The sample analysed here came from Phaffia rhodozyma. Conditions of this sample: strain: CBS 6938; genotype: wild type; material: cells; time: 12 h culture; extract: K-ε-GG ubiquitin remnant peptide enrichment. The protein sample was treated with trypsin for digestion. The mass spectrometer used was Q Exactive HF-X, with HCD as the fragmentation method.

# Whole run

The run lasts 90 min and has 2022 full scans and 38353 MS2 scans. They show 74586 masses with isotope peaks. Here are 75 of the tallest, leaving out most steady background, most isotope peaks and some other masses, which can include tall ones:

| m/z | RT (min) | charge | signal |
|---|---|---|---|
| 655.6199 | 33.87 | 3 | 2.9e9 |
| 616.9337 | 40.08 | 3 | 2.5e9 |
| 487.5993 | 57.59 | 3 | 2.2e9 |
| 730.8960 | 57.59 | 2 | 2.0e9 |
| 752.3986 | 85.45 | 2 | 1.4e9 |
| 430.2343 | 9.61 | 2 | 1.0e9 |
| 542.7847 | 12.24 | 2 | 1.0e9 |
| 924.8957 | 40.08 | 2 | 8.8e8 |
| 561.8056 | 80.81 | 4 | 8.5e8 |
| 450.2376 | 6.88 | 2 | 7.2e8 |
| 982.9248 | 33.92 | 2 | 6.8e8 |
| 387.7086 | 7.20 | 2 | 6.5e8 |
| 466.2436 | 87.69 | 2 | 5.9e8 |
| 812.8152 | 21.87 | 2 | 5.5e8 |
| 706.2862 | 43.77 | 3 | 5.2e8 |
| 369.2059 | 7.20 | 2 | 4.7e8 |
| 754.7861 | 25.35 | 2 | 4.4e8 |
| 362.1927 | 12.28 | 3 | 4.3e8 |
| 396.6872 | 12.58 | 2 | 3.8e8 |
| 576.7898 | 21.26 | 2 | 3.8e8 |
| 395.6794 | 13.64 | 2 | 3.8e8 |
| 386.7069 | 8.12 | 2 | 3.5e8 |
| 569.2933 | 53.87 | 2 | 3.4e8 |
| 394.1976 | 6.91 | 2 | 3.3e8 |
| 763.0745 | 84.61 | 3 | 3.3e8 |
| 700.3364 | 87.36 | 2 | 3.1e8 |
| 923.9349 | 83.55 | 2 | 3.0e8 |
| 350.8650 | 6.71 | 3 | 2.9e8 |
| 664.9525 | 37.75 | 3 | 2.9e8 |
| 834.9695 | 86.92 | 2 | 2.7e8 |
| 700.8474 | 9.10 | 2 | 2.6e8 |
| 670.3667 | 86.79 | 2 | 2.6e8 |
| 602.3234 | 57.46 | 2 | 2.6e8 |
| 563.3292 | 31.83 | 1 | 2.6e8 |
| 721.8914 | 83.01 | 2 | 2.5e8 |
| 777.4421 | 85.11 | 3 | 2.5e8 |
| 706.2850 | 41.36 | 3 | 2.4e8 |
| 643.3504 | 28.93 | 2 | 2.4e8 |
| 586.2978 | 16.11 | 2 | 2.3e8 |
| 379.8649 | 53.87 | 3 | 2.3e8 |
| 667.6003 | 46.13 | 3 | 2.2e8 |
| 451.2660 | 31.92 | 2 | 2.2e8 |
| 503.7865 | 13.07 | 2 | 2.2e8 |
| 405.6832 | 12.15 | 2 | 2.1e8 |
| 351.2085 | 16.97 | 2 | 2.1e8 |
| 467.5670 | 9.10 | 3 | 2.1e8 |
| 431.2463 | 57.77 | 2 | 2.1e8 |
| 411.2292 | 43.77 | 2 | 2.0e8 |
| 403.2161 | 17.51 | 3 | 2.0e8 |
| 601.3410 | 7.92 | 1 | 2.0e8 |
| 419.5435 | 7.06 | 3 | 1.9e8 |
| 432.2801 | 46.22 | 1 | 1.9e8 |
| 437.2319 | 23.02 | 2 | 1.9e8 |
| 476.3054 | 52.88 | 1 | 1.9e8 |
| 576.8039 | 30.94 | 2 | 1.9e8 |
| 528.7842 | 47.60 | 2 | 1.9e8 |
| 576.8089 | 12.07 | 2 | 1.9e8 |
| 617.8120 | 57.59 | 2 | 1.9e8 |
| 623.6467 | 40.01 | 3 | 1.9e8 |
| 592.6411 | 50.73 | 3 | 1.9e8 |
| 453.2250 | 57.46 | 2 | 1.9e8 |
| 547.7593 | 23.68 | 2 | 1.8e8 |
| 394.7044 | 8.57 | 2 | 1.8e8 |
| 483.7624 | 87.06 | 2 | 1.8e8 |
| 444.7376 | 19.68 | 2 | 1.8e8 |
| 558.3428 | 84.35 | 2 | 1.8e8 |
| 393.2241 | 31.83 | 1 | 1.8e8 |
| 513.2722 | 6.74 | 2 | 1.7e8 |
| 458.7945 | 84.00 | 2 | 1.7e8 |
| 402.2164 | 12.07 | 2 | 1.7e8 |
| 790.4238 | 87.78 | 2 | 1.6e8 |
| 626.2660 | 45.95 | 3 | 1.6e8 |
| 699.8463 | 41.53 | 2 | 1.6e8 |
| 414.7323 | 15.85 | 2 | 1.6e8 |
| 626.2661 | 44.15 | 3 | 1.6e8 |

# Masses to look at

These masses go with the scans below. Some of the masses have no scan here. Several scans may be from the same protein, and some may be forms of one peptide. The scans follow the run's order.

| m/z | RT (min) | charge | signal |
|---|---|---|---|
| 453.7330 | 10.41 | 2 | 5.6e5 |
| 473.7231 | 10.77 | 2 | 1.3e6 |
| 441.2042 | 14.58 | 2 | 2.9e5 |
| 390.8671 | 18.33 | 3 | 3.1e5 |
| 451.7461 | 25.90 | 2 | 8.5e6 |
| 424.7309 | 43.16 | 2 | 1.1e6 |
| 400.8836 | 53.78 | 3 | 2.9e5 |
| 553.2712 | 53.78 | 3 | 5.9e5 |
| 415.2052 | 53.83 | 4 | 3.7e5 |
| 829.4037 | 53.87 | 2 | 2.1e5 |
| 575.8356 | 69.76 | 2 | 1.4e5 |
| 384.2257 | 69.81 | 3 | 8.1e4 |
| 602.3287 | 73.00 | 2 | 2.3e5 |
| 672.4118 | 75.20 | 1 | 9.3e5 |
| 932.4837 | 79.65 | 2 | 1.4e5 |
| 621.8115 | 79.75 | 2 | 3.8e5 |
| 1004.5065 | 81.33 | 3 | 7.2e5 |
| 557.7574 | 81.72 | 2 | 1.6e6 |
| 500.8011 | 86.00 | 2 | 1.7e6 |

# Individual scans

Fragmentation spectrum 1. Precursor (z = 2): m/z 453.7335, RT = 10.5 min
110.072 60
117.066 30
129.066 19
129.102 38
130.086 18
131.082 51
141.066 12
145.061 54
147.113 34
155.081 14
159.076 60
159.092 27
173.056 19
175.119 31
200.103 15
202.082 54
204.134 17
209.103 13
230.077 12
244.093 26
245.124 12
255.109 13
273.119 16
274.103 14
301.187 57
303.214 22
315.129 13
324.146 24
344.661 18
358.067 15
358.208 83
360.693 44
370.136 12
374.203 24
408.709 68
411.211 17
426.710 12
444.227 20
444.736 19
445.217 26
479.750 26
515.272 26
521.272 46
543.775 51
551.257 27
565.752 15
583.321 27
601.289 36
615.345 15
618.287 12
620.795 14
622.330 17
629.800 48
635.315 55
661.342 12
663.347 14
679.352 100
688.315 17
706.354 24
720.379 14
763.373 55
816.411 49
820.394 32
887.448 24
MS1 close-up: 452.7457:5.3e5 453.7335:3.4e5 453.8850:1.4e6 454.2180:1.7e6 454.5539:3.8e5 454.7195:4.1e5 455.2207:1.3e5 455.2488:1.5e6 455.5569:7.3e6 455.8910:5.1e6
Best hit: WHVEHAK
Confidence in the match: 90%
Peak annotations: 110.072 is Imm-H, 129.102 is y1-H2O+, 130.086 is y1-NH3+, 147.113 is y1+, 159.092 is Imm-W, 324.146 is b2+, 360.693 is y6++, 445.217 is parent-NH3++, 583.321 is y5+, 720.379 is y6+

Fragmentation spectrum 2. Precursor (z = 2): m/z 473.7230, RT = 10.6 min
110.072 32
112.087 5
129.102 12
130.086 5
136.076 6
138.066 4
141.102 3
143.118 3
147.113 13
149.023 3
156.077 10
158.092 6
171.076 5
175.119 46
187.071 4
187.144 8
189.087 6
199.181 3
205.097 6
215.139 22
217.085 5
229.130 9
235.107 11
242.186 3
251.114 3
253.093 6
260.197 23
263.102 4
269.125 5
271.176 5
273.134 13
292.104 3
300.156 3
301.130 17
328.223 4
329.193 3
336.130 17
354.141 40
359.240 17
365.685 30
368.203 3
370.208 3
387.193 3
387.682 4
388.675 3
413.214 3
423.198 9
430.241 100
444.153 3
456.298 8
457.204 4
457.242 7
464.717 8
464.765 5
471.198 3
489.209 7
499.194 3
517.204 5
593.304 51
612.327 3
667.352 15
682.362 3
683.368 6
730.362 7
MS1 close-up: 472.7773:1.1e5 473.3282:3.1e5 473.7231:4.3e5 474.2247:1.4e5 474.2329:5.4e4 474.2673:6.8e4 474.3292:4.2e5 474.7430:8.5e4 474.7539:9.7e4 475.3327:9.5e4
Best hit: TDHYPTGR
Confidence in the match: 99%
Peak annotations: 110.072 is Imm-H, 112.087 is Imm-R-NH3, 136.076 is Imm-Y, 158.092 is y1-NH3+, 175.119 is y1+, 189.087 is a2+, 253.093 is internal DH, 273.134 is internal HY-CO, 301.130 is internal HY, 336.130 is b3-H2O+, 354.141 is b3+, 365.685 is y6++, 413.214 is y4-NH3+, 423.198 is y7++, 430.241 is y4+, 464.717 is parent-H2O++, 489.209 is a4+, 499.194 is b4-H2O+, 517.204 is b4+, 593.304 is y5+, 730.362 is y6+

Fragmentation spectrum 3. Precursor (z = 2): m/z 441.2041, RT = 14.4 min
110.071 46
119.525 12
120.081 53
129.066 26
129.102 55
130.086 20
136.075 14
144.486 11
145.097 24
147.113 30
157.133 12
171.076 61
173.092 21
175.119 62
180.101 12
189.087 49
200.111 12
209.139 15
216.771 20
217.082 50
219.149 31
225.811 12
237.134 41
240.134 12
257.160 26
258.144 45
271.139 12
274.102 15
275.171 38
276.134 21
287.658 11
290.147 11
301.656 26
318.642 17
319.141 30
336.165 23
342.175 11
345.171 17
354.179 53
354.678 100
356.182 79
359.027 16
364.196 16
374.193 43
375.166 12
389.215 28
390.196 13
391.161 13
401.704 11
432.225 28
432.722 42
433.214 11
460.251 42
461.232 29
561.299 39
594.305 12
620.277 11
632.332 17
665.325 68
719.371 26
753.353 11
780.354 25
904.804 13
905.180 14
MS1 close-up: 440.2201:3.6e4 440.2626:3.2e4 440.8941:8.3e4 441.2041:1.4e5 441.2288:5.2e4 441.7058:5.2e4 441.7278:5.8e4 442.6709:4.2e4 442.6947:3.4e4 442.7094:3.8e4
Best hit: TDGFADQK
Confidence in the match: 99%
Peak annotations: 120.081 is Imm-F, 129.102 is y1-H2O+, 130.086 is y1-NH3+, 147.113 is y1+, 189.087 is a2+, 217.082 is b2+, 257.160 is y2-H2O+, 258.144 is y2-NH3+, 274.102 is b3+, 275.171 is y2+, 276.134 is internal GFA, 390.196 is y3+, 391.161 is internal DGFA, 461.232 is y4+, 665.325 is y6+, 780.354 is y7+
Apparently also in the isolation window: HVHVESATAVDR/3 at m/z 440.89, with 175.119 is y1+, 237.134 is b2+, 290.147 is y2+, 374.193 is b3+, 389.215 is y3+, 460.251 is y4+, 561.299 is y5+, 632.332 is y6+, 719.371 is y7+

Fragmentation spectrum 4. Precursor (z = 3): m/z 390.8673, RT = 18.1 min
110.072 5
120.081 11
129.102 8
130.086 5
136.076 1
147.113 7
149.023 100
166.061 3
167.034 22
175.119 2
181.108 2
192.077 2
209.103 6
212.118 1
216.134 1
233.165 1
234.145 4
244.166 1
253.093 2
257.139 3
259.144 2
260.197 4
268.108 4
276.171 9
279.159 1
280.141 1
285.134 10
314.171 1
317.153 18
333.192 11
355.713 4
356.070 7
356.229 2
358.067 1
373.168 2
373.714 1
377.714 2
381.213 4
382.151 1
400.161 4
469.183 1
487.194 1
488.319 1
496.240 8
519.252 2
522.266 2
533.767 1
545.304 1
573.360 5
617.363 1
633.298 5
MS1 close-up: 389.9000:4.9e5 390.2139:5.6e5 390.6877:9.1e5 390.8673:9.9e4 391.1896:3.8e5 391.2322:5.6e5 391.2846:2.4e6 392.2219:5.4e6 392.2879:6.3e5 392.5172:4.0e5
Best hit: SQSNHELLSR
Confidence in the match: 90%
Peak annotations: 110.072 is Imm-H, 175.119 is y1+, 377.714 is y6++, 488.319 is y4+, 533.767 is y9-NH3++, 617.363 is y5+

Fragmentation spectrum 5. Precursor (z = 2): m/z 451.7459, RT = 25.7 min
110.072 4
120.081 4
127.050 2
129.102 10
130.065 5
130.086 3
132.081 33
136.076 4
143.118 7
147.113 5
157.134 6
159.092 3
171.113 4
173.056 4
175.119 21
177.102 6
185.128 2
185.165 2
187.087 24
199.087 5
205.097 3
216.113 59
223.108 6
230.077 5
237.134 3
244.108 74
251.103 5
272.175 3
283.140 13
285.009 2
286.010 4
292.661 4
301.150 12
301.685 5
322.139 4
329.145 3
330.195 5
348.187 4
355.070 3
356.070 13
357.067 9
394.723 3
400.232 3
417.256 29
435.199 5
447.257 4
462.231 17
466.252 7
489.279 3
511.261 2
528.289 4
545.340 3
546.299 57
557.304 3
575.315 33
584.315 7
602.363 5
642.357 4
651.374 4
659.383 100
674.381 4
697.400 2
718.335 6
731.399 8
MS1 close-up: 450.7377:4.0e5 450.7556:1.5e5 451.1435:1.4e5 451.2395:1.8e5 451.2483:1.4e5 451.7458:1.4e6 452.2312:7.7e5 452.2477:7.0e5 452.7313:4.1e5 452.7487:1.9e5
Best hit: GFIHVNSK isolated at M+1
Confidence in the match: 65%
Also possible: another sequence or form, 35%
Peak annotations: 110.072 is Imm-H, 120.081 is Imm-F, 129.102 is y1-H2O+, 130.086 is y1-NH3+, 147.113 is y1+, 177.102 is a2+, 187.087 is b2-H2O+, 205.097 is b2+, 292.661 is y5++, 348.187 is y3+, 447.257 is y4+, 584.315 is y5+, 697.400 is y6+

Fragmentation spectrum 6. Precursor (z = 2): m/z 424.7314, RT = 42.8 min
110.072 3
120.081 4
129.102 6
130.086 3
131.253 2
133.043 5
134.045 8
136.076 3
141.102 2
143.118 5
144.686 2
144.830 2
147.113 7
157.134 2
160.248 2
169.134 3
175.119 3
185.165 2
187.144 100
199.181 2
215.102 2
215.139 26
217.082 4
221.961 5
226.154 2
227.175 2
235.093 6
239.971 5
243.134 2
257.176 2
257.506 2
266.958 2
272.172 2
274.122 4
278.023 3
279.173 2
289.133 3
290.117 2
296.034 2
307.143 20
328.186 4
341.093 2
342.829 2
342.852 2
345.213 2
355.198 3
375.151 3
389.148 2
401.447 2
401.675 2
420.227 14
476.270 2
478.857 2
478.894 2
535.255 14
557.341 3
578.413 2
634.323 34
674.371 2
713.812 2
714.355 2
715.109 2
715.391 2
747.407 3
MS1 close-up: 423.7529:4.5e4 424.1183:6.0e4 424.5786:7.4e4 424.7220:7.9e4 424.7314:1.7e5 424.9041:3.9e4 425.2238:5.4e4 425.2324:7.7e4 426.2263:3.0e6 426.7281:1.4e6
Best hit: TLVDLC[Carbamidomethyl]K
Confidence in the match: 99%
Peak annotations: 129.102 is y1-H2O+, 130.086 is y1-NH3+, 133.043 is Imm-C(cam), 147.113 is y1+, 187.144 is a2+, 215.102 is internal VD, 215.139 is b2+, 274.122 is internal LC[Carbamidomethyl], 289.133 is y2-H2O+, 290.117 is y2-NH3+, 307.143 is y2+, 328.186 is internal LVD, 389.148 is internal DLC[Carbamidomethyl], 420.227 is y3+, 535.255 is y4+, 634.323 is y5+, 747.407 is y6+

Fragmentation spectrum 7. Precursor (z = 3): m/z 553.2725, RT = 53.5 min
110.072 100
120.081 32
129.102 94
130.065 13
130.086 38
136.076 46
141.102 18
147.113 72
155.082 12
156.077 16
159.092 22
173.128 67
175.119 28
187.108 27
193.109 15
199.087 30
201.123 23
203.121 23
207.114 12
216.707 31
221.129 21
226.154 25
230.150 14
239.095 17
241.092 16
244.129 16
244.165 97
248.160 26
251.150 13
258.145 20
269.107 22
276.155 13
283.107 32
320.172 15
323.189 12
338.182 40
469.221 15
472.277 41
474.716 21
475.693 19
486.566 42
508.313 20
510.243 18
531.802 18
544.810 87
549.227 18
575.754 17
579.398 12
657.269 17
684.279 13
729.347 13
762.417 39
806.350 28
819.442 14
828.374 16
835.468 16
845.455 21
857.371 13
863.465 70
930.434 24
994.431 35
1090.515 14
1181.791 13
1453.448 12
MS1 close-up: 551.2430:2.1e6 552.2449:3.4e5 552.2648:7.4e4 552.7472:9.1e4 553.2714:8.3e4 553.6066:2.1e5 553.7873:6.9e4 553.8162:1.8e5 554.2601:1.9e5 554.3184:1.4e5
Best hit: SLHMVNSDEHFLTK
Confidence in the match: 99%
Peak annotations: 110.072 is Imm-H, 120.081 is Imm-F, 129.102 is y1-H2O+, 130.086 is y1-NH3+, 147.113 is y1+, 173.128 is a2+, 201.123 is b2+, 230.150 is y2-H2O+, 248.160 is y2+, 320.172 is b3-H2O+, 323.189 is y5++, 338.182 is b3+, 469.221 is b4+, 486.566 is y12+++, 508.313 is y4+, 575.754 is b10++, 729.347 is y12++, 1090.515 is y9+

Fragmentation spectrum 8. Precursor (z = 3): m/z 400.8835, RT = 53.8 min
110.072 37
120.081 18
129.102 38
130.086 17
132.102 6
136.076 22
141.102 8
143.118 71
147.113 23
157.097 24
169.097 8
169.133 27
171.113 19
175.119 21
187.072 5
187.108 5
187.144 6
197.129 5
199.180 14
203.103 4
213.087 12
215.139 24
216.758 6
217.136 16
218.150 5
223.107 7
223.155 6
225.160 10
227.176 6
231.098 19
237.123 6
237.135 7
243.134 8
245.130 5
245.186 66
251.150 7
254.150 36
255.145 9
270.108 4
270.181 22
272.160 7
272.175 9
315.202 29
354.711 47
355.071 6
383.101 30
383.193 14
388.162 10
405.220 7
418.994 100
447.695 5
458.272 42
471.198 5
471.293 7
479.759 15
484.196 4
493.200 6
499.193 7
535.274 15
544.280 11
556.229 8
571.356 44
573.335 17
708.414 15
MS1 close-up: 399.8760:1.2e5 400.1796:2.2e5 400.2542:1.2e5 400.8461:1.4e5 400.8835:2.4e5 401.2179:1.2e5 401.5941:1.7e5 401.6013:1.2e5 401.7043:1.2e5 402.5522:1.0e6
Best hit: LESYHLSVPR
Confidence in the match: 99%
Peak annotations: 110.072 is Imm-H, 136.076 is Imm-Y, 175.119 is y1+, 215.139 is a2+, 243.134 is b2+, 255.145 is y2-NH3+, 272.175 is y2+, 354.711 is y6++, 388.162 is internal SYH, 458.272 is y4+, 479.759 is y8++, 535.274 is y9-H2O++, 544.280 is y9++, 571.356 is y5+, 708.414 is y6+

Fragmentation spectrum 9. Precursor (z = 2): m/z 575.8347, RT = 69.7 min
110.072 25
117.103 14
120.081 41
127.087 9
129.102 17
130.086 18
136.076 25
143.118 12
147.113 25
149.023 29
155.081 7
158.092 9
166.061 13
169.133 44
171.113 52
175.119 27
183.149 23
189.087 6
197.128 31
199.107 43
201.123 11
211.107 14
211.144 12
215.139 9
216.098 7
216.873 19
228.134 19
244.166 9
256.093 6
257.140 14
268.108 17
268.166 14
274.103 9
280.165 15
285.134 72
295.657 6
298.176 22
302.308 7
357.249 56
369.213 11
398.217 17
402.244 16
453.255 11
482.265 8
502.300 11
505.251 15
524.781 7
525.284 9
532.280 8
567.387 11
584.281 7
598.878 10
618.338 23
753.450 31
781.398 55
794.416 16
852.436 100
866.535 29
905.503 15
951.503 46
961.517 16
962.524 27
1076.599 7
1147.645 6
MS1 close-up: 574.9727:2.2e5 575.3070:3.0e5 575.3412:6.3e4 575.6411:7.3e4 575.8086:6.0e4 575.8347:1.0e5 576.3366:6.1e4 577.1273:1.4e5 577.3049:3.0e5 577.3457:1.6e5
Best hit: FHIGEPIPIK
Confidence in the match: 99%
Peak annotations: 110.072 is Imm-H, 120.081 is Imm-F, 129.102 is y1-H2O+, 130.086 is y1-NH3+, 147.113 is y1+, 257.140 is a2+, 285.134 is b2+, 357.249 is y3+, 398.217 is b3+, 502.300 is y9++, 567.387 is y5+, 584.281 is b5+, 753.450 is y7+, 794.416 is b7+, 866.535 is y8+

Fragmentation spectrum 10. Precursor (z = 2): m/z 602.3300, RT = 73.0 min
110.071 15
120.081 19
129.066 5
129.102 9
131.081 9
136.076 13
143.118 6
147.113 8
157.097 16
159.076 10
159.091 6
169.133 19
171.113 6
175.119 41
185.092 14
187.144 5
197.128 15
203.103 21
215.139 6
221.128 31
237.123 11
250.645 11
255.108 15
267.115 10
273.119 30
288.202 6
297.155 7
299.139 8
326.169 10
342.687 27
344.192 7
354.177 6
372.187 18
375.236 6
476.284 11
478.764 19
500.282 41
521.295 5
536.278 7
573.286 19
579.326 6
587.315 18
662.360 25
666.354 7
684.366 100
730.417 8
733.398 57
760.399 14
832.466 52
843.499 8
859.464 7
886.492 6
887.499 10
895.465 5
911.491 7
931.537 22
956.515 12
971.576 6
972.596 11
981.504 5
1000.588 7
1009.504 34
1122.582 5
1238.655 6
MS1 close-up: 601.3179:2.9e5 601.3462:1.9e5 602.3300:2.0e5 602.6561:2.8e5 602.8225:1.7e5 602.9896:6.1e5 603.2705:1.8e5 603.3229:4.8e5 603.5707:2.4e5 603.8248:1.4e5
Best hit: GSQVVAWTSLR
Confidence in the match: 99%
Peak annotations: 159.091 is Imm-W, 175.119 is y1+, 255.108 is b3-H2O+, 273.119 is b3+, 288.202 is y2+, 344.192 is a4+, 354.177 is b4-H2O+, 372.187 is b4+, 375.236 is y3+, 476.284 is y4+, 521.295 is y9-H2O++, 662.360 is y5+, 733.398 is y6+, 832.466 is y7+, 931.537 is y8+
Apparently also in the isolation window: SASLGHTLQGGIPSPLDR/3 at m/z 602.66, with 159.076 is b2+, 500.282 is y4+, 587.315 is y5+, 684.366 is y6+, 895.465 is b9+, 911.491 is y9+, 1009.504 is b11+, 1122.582 is b12+

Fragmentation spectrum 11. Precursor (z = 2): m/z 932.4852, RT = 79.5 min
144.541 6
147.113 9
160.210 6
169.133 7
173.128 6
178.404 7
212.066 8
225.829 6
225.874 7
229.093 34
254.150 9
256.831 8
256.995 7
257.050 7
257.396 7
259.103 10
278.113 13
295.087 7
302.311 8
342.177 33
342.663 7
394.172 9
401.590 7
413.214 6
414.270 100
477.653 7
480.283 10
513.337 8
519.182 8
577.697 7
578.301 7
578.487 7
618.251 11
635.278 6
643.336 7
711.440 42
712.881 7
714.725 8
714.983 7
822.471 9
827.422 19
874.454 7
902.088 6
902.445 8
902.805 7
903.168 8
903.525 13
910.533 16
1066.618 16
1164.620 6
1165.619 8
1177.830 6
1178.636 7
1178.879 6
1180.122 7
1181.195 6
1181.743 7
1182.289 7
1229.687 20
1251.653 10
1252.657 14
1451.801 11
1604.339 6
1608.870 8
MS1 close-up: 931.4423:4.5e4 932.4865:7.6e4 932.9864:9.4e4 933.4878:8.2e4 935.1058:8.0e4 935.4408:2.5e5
Best hit: GSNYNVYGVAQPTVPGLK
Confidence in the match: 90%
Peak annotations: 147.113 is y1+, 254.150 is internal VPG, 259.103 is b3+, 414.270 is y4+, 513.337 is y5+, 519.182 is b5-NH3+, 618.251 is b6-NH3+, 635.278 is b6+, 711.440 is y7+, 822.471 is y8-NH3+, 910.533 is y9+, 1066.618 is y11+, 1229.687 is y12+

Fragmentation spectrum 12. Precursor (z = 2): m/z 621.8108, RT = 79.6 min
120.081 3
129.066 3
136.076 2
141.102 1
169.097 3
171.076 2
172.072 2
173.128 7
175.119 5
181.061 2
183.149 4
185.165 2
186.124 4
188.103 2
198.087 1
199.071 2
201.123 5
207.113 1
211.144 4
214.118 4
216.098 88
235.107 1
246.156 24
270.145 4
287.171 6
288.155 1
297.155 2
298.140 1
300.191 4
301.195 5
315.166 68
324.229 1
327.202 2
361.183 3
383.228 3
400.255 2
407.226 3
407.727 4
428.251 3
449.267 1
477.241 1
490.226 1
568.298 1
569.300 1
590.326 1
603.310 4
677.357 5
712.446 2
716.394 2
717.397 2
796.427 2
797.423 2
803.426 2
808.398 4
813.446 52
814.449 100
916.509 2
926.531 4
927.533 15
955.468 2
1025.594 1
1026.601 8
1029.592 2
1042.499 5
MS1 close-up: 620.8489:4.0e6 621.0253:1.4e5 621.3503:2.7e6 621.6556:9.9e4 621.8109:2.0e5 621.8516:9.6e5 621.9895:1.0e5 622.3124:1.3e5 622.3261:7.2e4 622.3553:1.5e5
Best hit: SLSFMSLSSQR
Confidence in the match: 90%
Peak annotations: 120.081 is Imm-F, 173.128 is a2+, 175.119 is y1+, 201.123 is b2+, 270.145 is b3-H2O+, 288.155 is b3+, 477.241 is y4+, 590.326 is y5+, 677.357 is y6+, 808.398 is y7+, 955.468 is y8+, 1042.499 is y9+
Apparently also in the isolation window: TNVIPIIEDAR/2 at m/z 620.85, with 216.098 is b2+, 246.156 is y2+, 315.166 is b3+, 361.183 is y3+, 428.251 is b4+, 490.226 is y4+, 603.310 is y5+, 716.394 is y6+, 813.446 is y7+, 926.531 is y8+, 1025.594 is y9+

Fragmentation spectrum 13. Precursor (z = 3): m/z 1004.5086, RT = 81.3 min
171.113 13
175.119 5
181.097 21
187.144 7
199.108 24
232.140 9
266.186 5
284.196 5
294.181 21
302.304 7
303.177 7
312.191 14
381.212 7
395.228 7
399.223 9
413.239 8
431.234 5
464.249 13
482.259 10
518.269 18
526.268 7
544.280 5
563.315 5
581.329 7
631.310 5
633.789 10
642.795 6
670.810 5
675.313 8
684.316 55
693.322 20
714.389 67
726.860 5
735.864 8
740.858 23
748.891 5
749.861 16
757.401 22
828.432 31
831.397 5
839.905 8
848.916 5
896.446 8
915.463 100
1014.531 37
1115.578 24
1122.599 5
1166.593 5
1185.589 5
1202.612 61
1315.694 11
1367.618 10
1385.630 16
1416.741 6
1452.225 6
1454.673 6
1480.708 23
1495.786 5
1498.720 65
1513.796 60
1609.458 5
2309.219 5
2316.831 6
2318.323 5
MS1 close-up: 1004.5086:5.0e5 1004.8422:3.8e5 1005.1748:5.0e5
Best hit: TPTLMSPTHSSSGTIPTISTVSNPVSQAGR
Confidence in the match: 60%
Also possible: TPLTMSPTHSSSGTIPTISTVSNPVSQAGR, 35%
Peak annotations (first sequence): 171.113 is a2+, 175.119 is y1+, 181.097 is b2-H2O+, 199.108 is b2+, 232.140 is y2+, 294.181 is internal PTL-H2O, 303.177 is y3+, 312.191 is internal PTL, 395.228 is b4-H2O+, 399.223 is internal PTIS, 413.239 is b4+, 431.234 is y4+, 518.269 is y5+, 526.268 is b5-H2O+, 544.280 is b5+, 631.310 is b6+, 633.789 is b13-H2O++, 642.795 is b13++, 684.316 is b14-H2O++, 693.322 is b14++, 714.389 is y7+, 740.858 is b15-H2O++, 748.891 is y15-NH3++, 749.861 is b15++, 757.401 is y15++, 828.432 is y8+, 839.905 is b17-H2O++, 848.916 is b17++, 896.446 is b18-H2O++, 915.463 is y9+, 1014.531 is y10+, 1115.578 is y11+, 1185.589 is y12-NH3+, 1202.612 is y12+, 1315.694 is y13+, 1367.618 is b14-H2O+, 1385.630 is b14+, 1416.741 is y14+, 1480.708 is b15-H2O+, 1495.786 is y15-H2O+, 1498.720 is b15+, 1513.796 is y15+

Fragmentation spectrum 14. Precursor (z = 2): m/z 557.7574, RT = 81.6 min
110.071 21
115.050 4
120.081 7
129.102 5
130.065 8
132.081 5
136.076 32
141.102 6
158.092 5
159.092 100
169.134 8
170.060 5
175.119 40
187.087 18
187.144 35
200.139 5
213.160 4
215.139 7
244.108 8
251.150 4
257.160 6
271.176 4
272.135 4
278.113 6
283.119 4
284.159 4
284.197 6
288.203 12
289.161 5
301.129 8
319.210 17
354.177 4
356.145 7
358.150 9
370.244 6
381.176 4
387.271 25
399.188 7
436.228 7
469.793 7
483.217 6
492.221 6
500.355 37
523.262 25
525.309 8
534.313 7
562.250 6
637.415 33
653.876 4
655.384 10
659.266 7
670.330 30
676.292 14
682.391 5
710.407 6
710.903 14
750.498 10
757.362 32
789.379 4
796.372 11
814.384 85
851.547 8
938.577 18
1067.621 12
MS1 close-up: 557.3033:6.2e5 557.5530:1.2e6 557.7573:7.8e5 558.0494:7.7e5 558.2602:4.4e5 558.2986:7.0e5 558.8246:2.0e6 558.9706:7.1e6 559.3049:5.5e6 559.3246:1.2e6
Best hit: GGWGSFSFNR
Confidence in the match: 99%
Peak annotations: 115.050 is b2+, 120.081 is Imm-F, 158.092 is y1-NH3+, 159.092 is Imm-W, 175.119 is y1+, 244.108 is internal GW, 272.135 is y2-NH3+, 283.119 is b3-H2O+, 289.161 is y2+, 301.129 is b3+, 358.150 is b4+, 436.228 is y3+, 492.221 is y8-NH3++, 523.262 is y4+, 670.330 is y5+, 757.362 is y6+, 796.372 is y7-H2O+, 814.384 is y7+

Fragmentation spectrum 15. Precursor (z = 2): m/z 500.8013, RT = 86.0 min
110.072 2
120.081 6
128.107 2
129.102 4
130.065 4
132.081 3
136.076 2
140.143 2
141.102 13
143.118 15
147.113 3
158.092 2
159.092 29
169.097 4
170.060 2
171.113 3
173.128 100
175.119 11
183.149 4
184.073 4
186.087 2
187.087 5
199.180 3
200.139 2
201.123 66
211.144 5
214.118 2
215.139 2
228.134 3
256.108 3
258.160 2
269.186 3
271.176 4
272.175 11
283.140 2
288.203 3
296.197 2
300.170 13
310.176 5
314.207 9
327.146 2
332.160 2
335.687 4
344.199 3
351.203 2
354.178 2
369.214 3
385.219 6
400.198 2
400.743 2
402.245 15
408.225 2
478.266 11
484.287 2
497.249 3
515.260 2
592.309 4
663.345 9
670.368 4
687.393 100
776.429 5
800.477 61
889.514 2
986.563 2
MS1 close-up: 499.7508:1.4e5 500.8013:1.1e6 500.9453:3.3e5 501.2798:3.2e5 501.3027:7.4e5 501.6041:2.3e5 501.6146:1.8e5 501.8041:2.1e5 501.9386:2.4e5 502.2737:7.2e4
Best hit: SLLWVNLR
Confidence in the match: 75%
Also possible: another sequence or form, 25%
Peak annotations: 158.092 is y1-NH3+, 159.092 is Imm-W, 173.128 is a2+, 175.119 is y1+, 200.139 is internal NL-CO, 201.123 is b2+, 214.118 is internal VN, 228.134 is internal NL, 271.176 is y2-NH3+, 272.175 is internal LW-CO, 288.203 is y2+, 296.197 is b3-H2O+, 300.170 is internal LW, 314.207 is b3+, 335.687 is y5-NH3++, 344.199 is y5++, 385.219 is y3-NH3+, 400.198 is internal WVN, 400.743 is y6++, 402.245 is y3+, 484.287 is y4-NH3+, 670.368 is y5-NH3+, 687.393 is y5+, 800.477 is y6+

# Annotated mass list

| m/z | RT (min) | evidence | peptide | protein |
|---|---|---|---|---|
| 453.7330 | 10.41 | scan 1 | WHVEHAK | Small ribosomal subunit protein mS29 (A0A0F7SUV8) |
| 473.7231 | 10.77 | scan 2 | TDHYPTGR | Inositol hexakisphosphate-domain-containing protein (A0A0F7SLK0) |
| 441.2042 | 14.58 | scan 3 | TDGFADQK | Small ribosomal subunit protein mS29 (A0A0F7SUV8) |
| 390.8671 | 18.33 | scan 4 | SQSNHELLSR | Small ribosomal subunit protein mS29 (A0A0F7SUV8) |
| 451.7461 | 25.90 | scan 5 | GFIHVNSK isolated at M+1 (uncertain) | Small ribosomal subunit protein mS29 (A0A0F7SUV8), if the peptide is right |
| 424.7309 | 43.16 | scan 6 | TLVDLC[Carbamidomethyl]K | Small ribosomal subunit protein mS29 (A0A0F7SUV8) |
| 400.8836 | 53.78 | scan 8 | LESYHLSVPR | Small ribosomal subunit protein mS29 (A0A0F7SUV8) |
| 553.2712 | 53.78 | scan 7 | SLHMVNSDEHFLTK | Small ribosomal subunit protein mS29 (A0A0F7SUV8) |
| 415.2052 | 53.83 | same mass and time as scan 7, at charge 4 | SLHMVNSDEHFLTK | Small ribosomal subunit protein mS29 (A0A0F7SUV8) |
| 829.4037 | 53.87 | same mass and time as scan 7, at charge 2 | SLHMVNSDEHFLTK | Small ribosomal subunit protein mS29 (A0A0F7SUV8) |
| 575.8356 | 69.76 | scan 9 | FHIGEPIPIK | Phosphatidylethanolamine N-methyltransferase (A0A0F7SGF7) |
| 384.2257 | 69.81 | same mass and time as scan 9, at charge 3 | FHIGEPIPIK | Phosphatidylethanolamine N-methyltransferase (A0A0F7SGF7) |
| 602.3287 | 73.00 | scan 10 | GSQVVAWTSLR | Inositol hexakisphosphate-domain-containing protein (A0A0F7SLK0) |
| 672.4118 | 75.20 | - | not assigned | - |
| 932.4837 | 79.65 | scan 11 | GSNYNVYGVAQPTVPGLK | Inositol hexakisphosphate-domain-containing protein (A0A0F7SLK0) |
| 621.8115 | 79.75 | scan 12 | SLSFMSLSSQR | Phosphatidylethanolamine N-methyltransferase (A0A0F7SGF7) |
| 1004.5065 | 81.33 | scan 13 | TPTLMSPTHSSSGTIPTISTVSNPVSQAGR (uncertain) | Inositol hexakisphosphate-domain-containing protein (A0A0F7SLK0), if the peptide is right |
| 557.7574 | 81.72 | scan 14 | GGWGSFSFNR | Small ribosomal subunit protein mS29 (A0A0F7SUV8) |
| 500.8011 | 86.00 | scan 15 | SLLWVNLR (uncertain) | Inositol hexakisphosphate-domain-containing protein (A0A0F7SLK0), if the peptide is right |

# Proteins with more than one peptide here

- Scans 1, 3, 4, 6, 7, 8 and 14: 7 peptides of Small ribosomal subunit protein mS29 (A0A0F7SUV8, Phaffia rhodozyma). These scans cover residues 65-74, 152-159, 229-238, 293-299, 351-360, 438-444 and 472-485 of its 505 residues. Scan 5 may belong here too.
- Scans 2, 10 and 11: 3 peptides of Inositol hexakisphosphate-domain-containing protein (A0A0F7SLK0, Phaffia rhodozyma). These scans cover residues 43-50, 71-88 and 1067-1077 of its 1388 residues. Scans 13 and 15 may belong here too.
- Scans 9 and 12: 2 peptides of Phosphatidylethanolamine N-methyltransferase (A0A0F7SGF7, Phaffia rhodozyma). These scans cover residues 388-398 and 767-776 of its 1078 residues.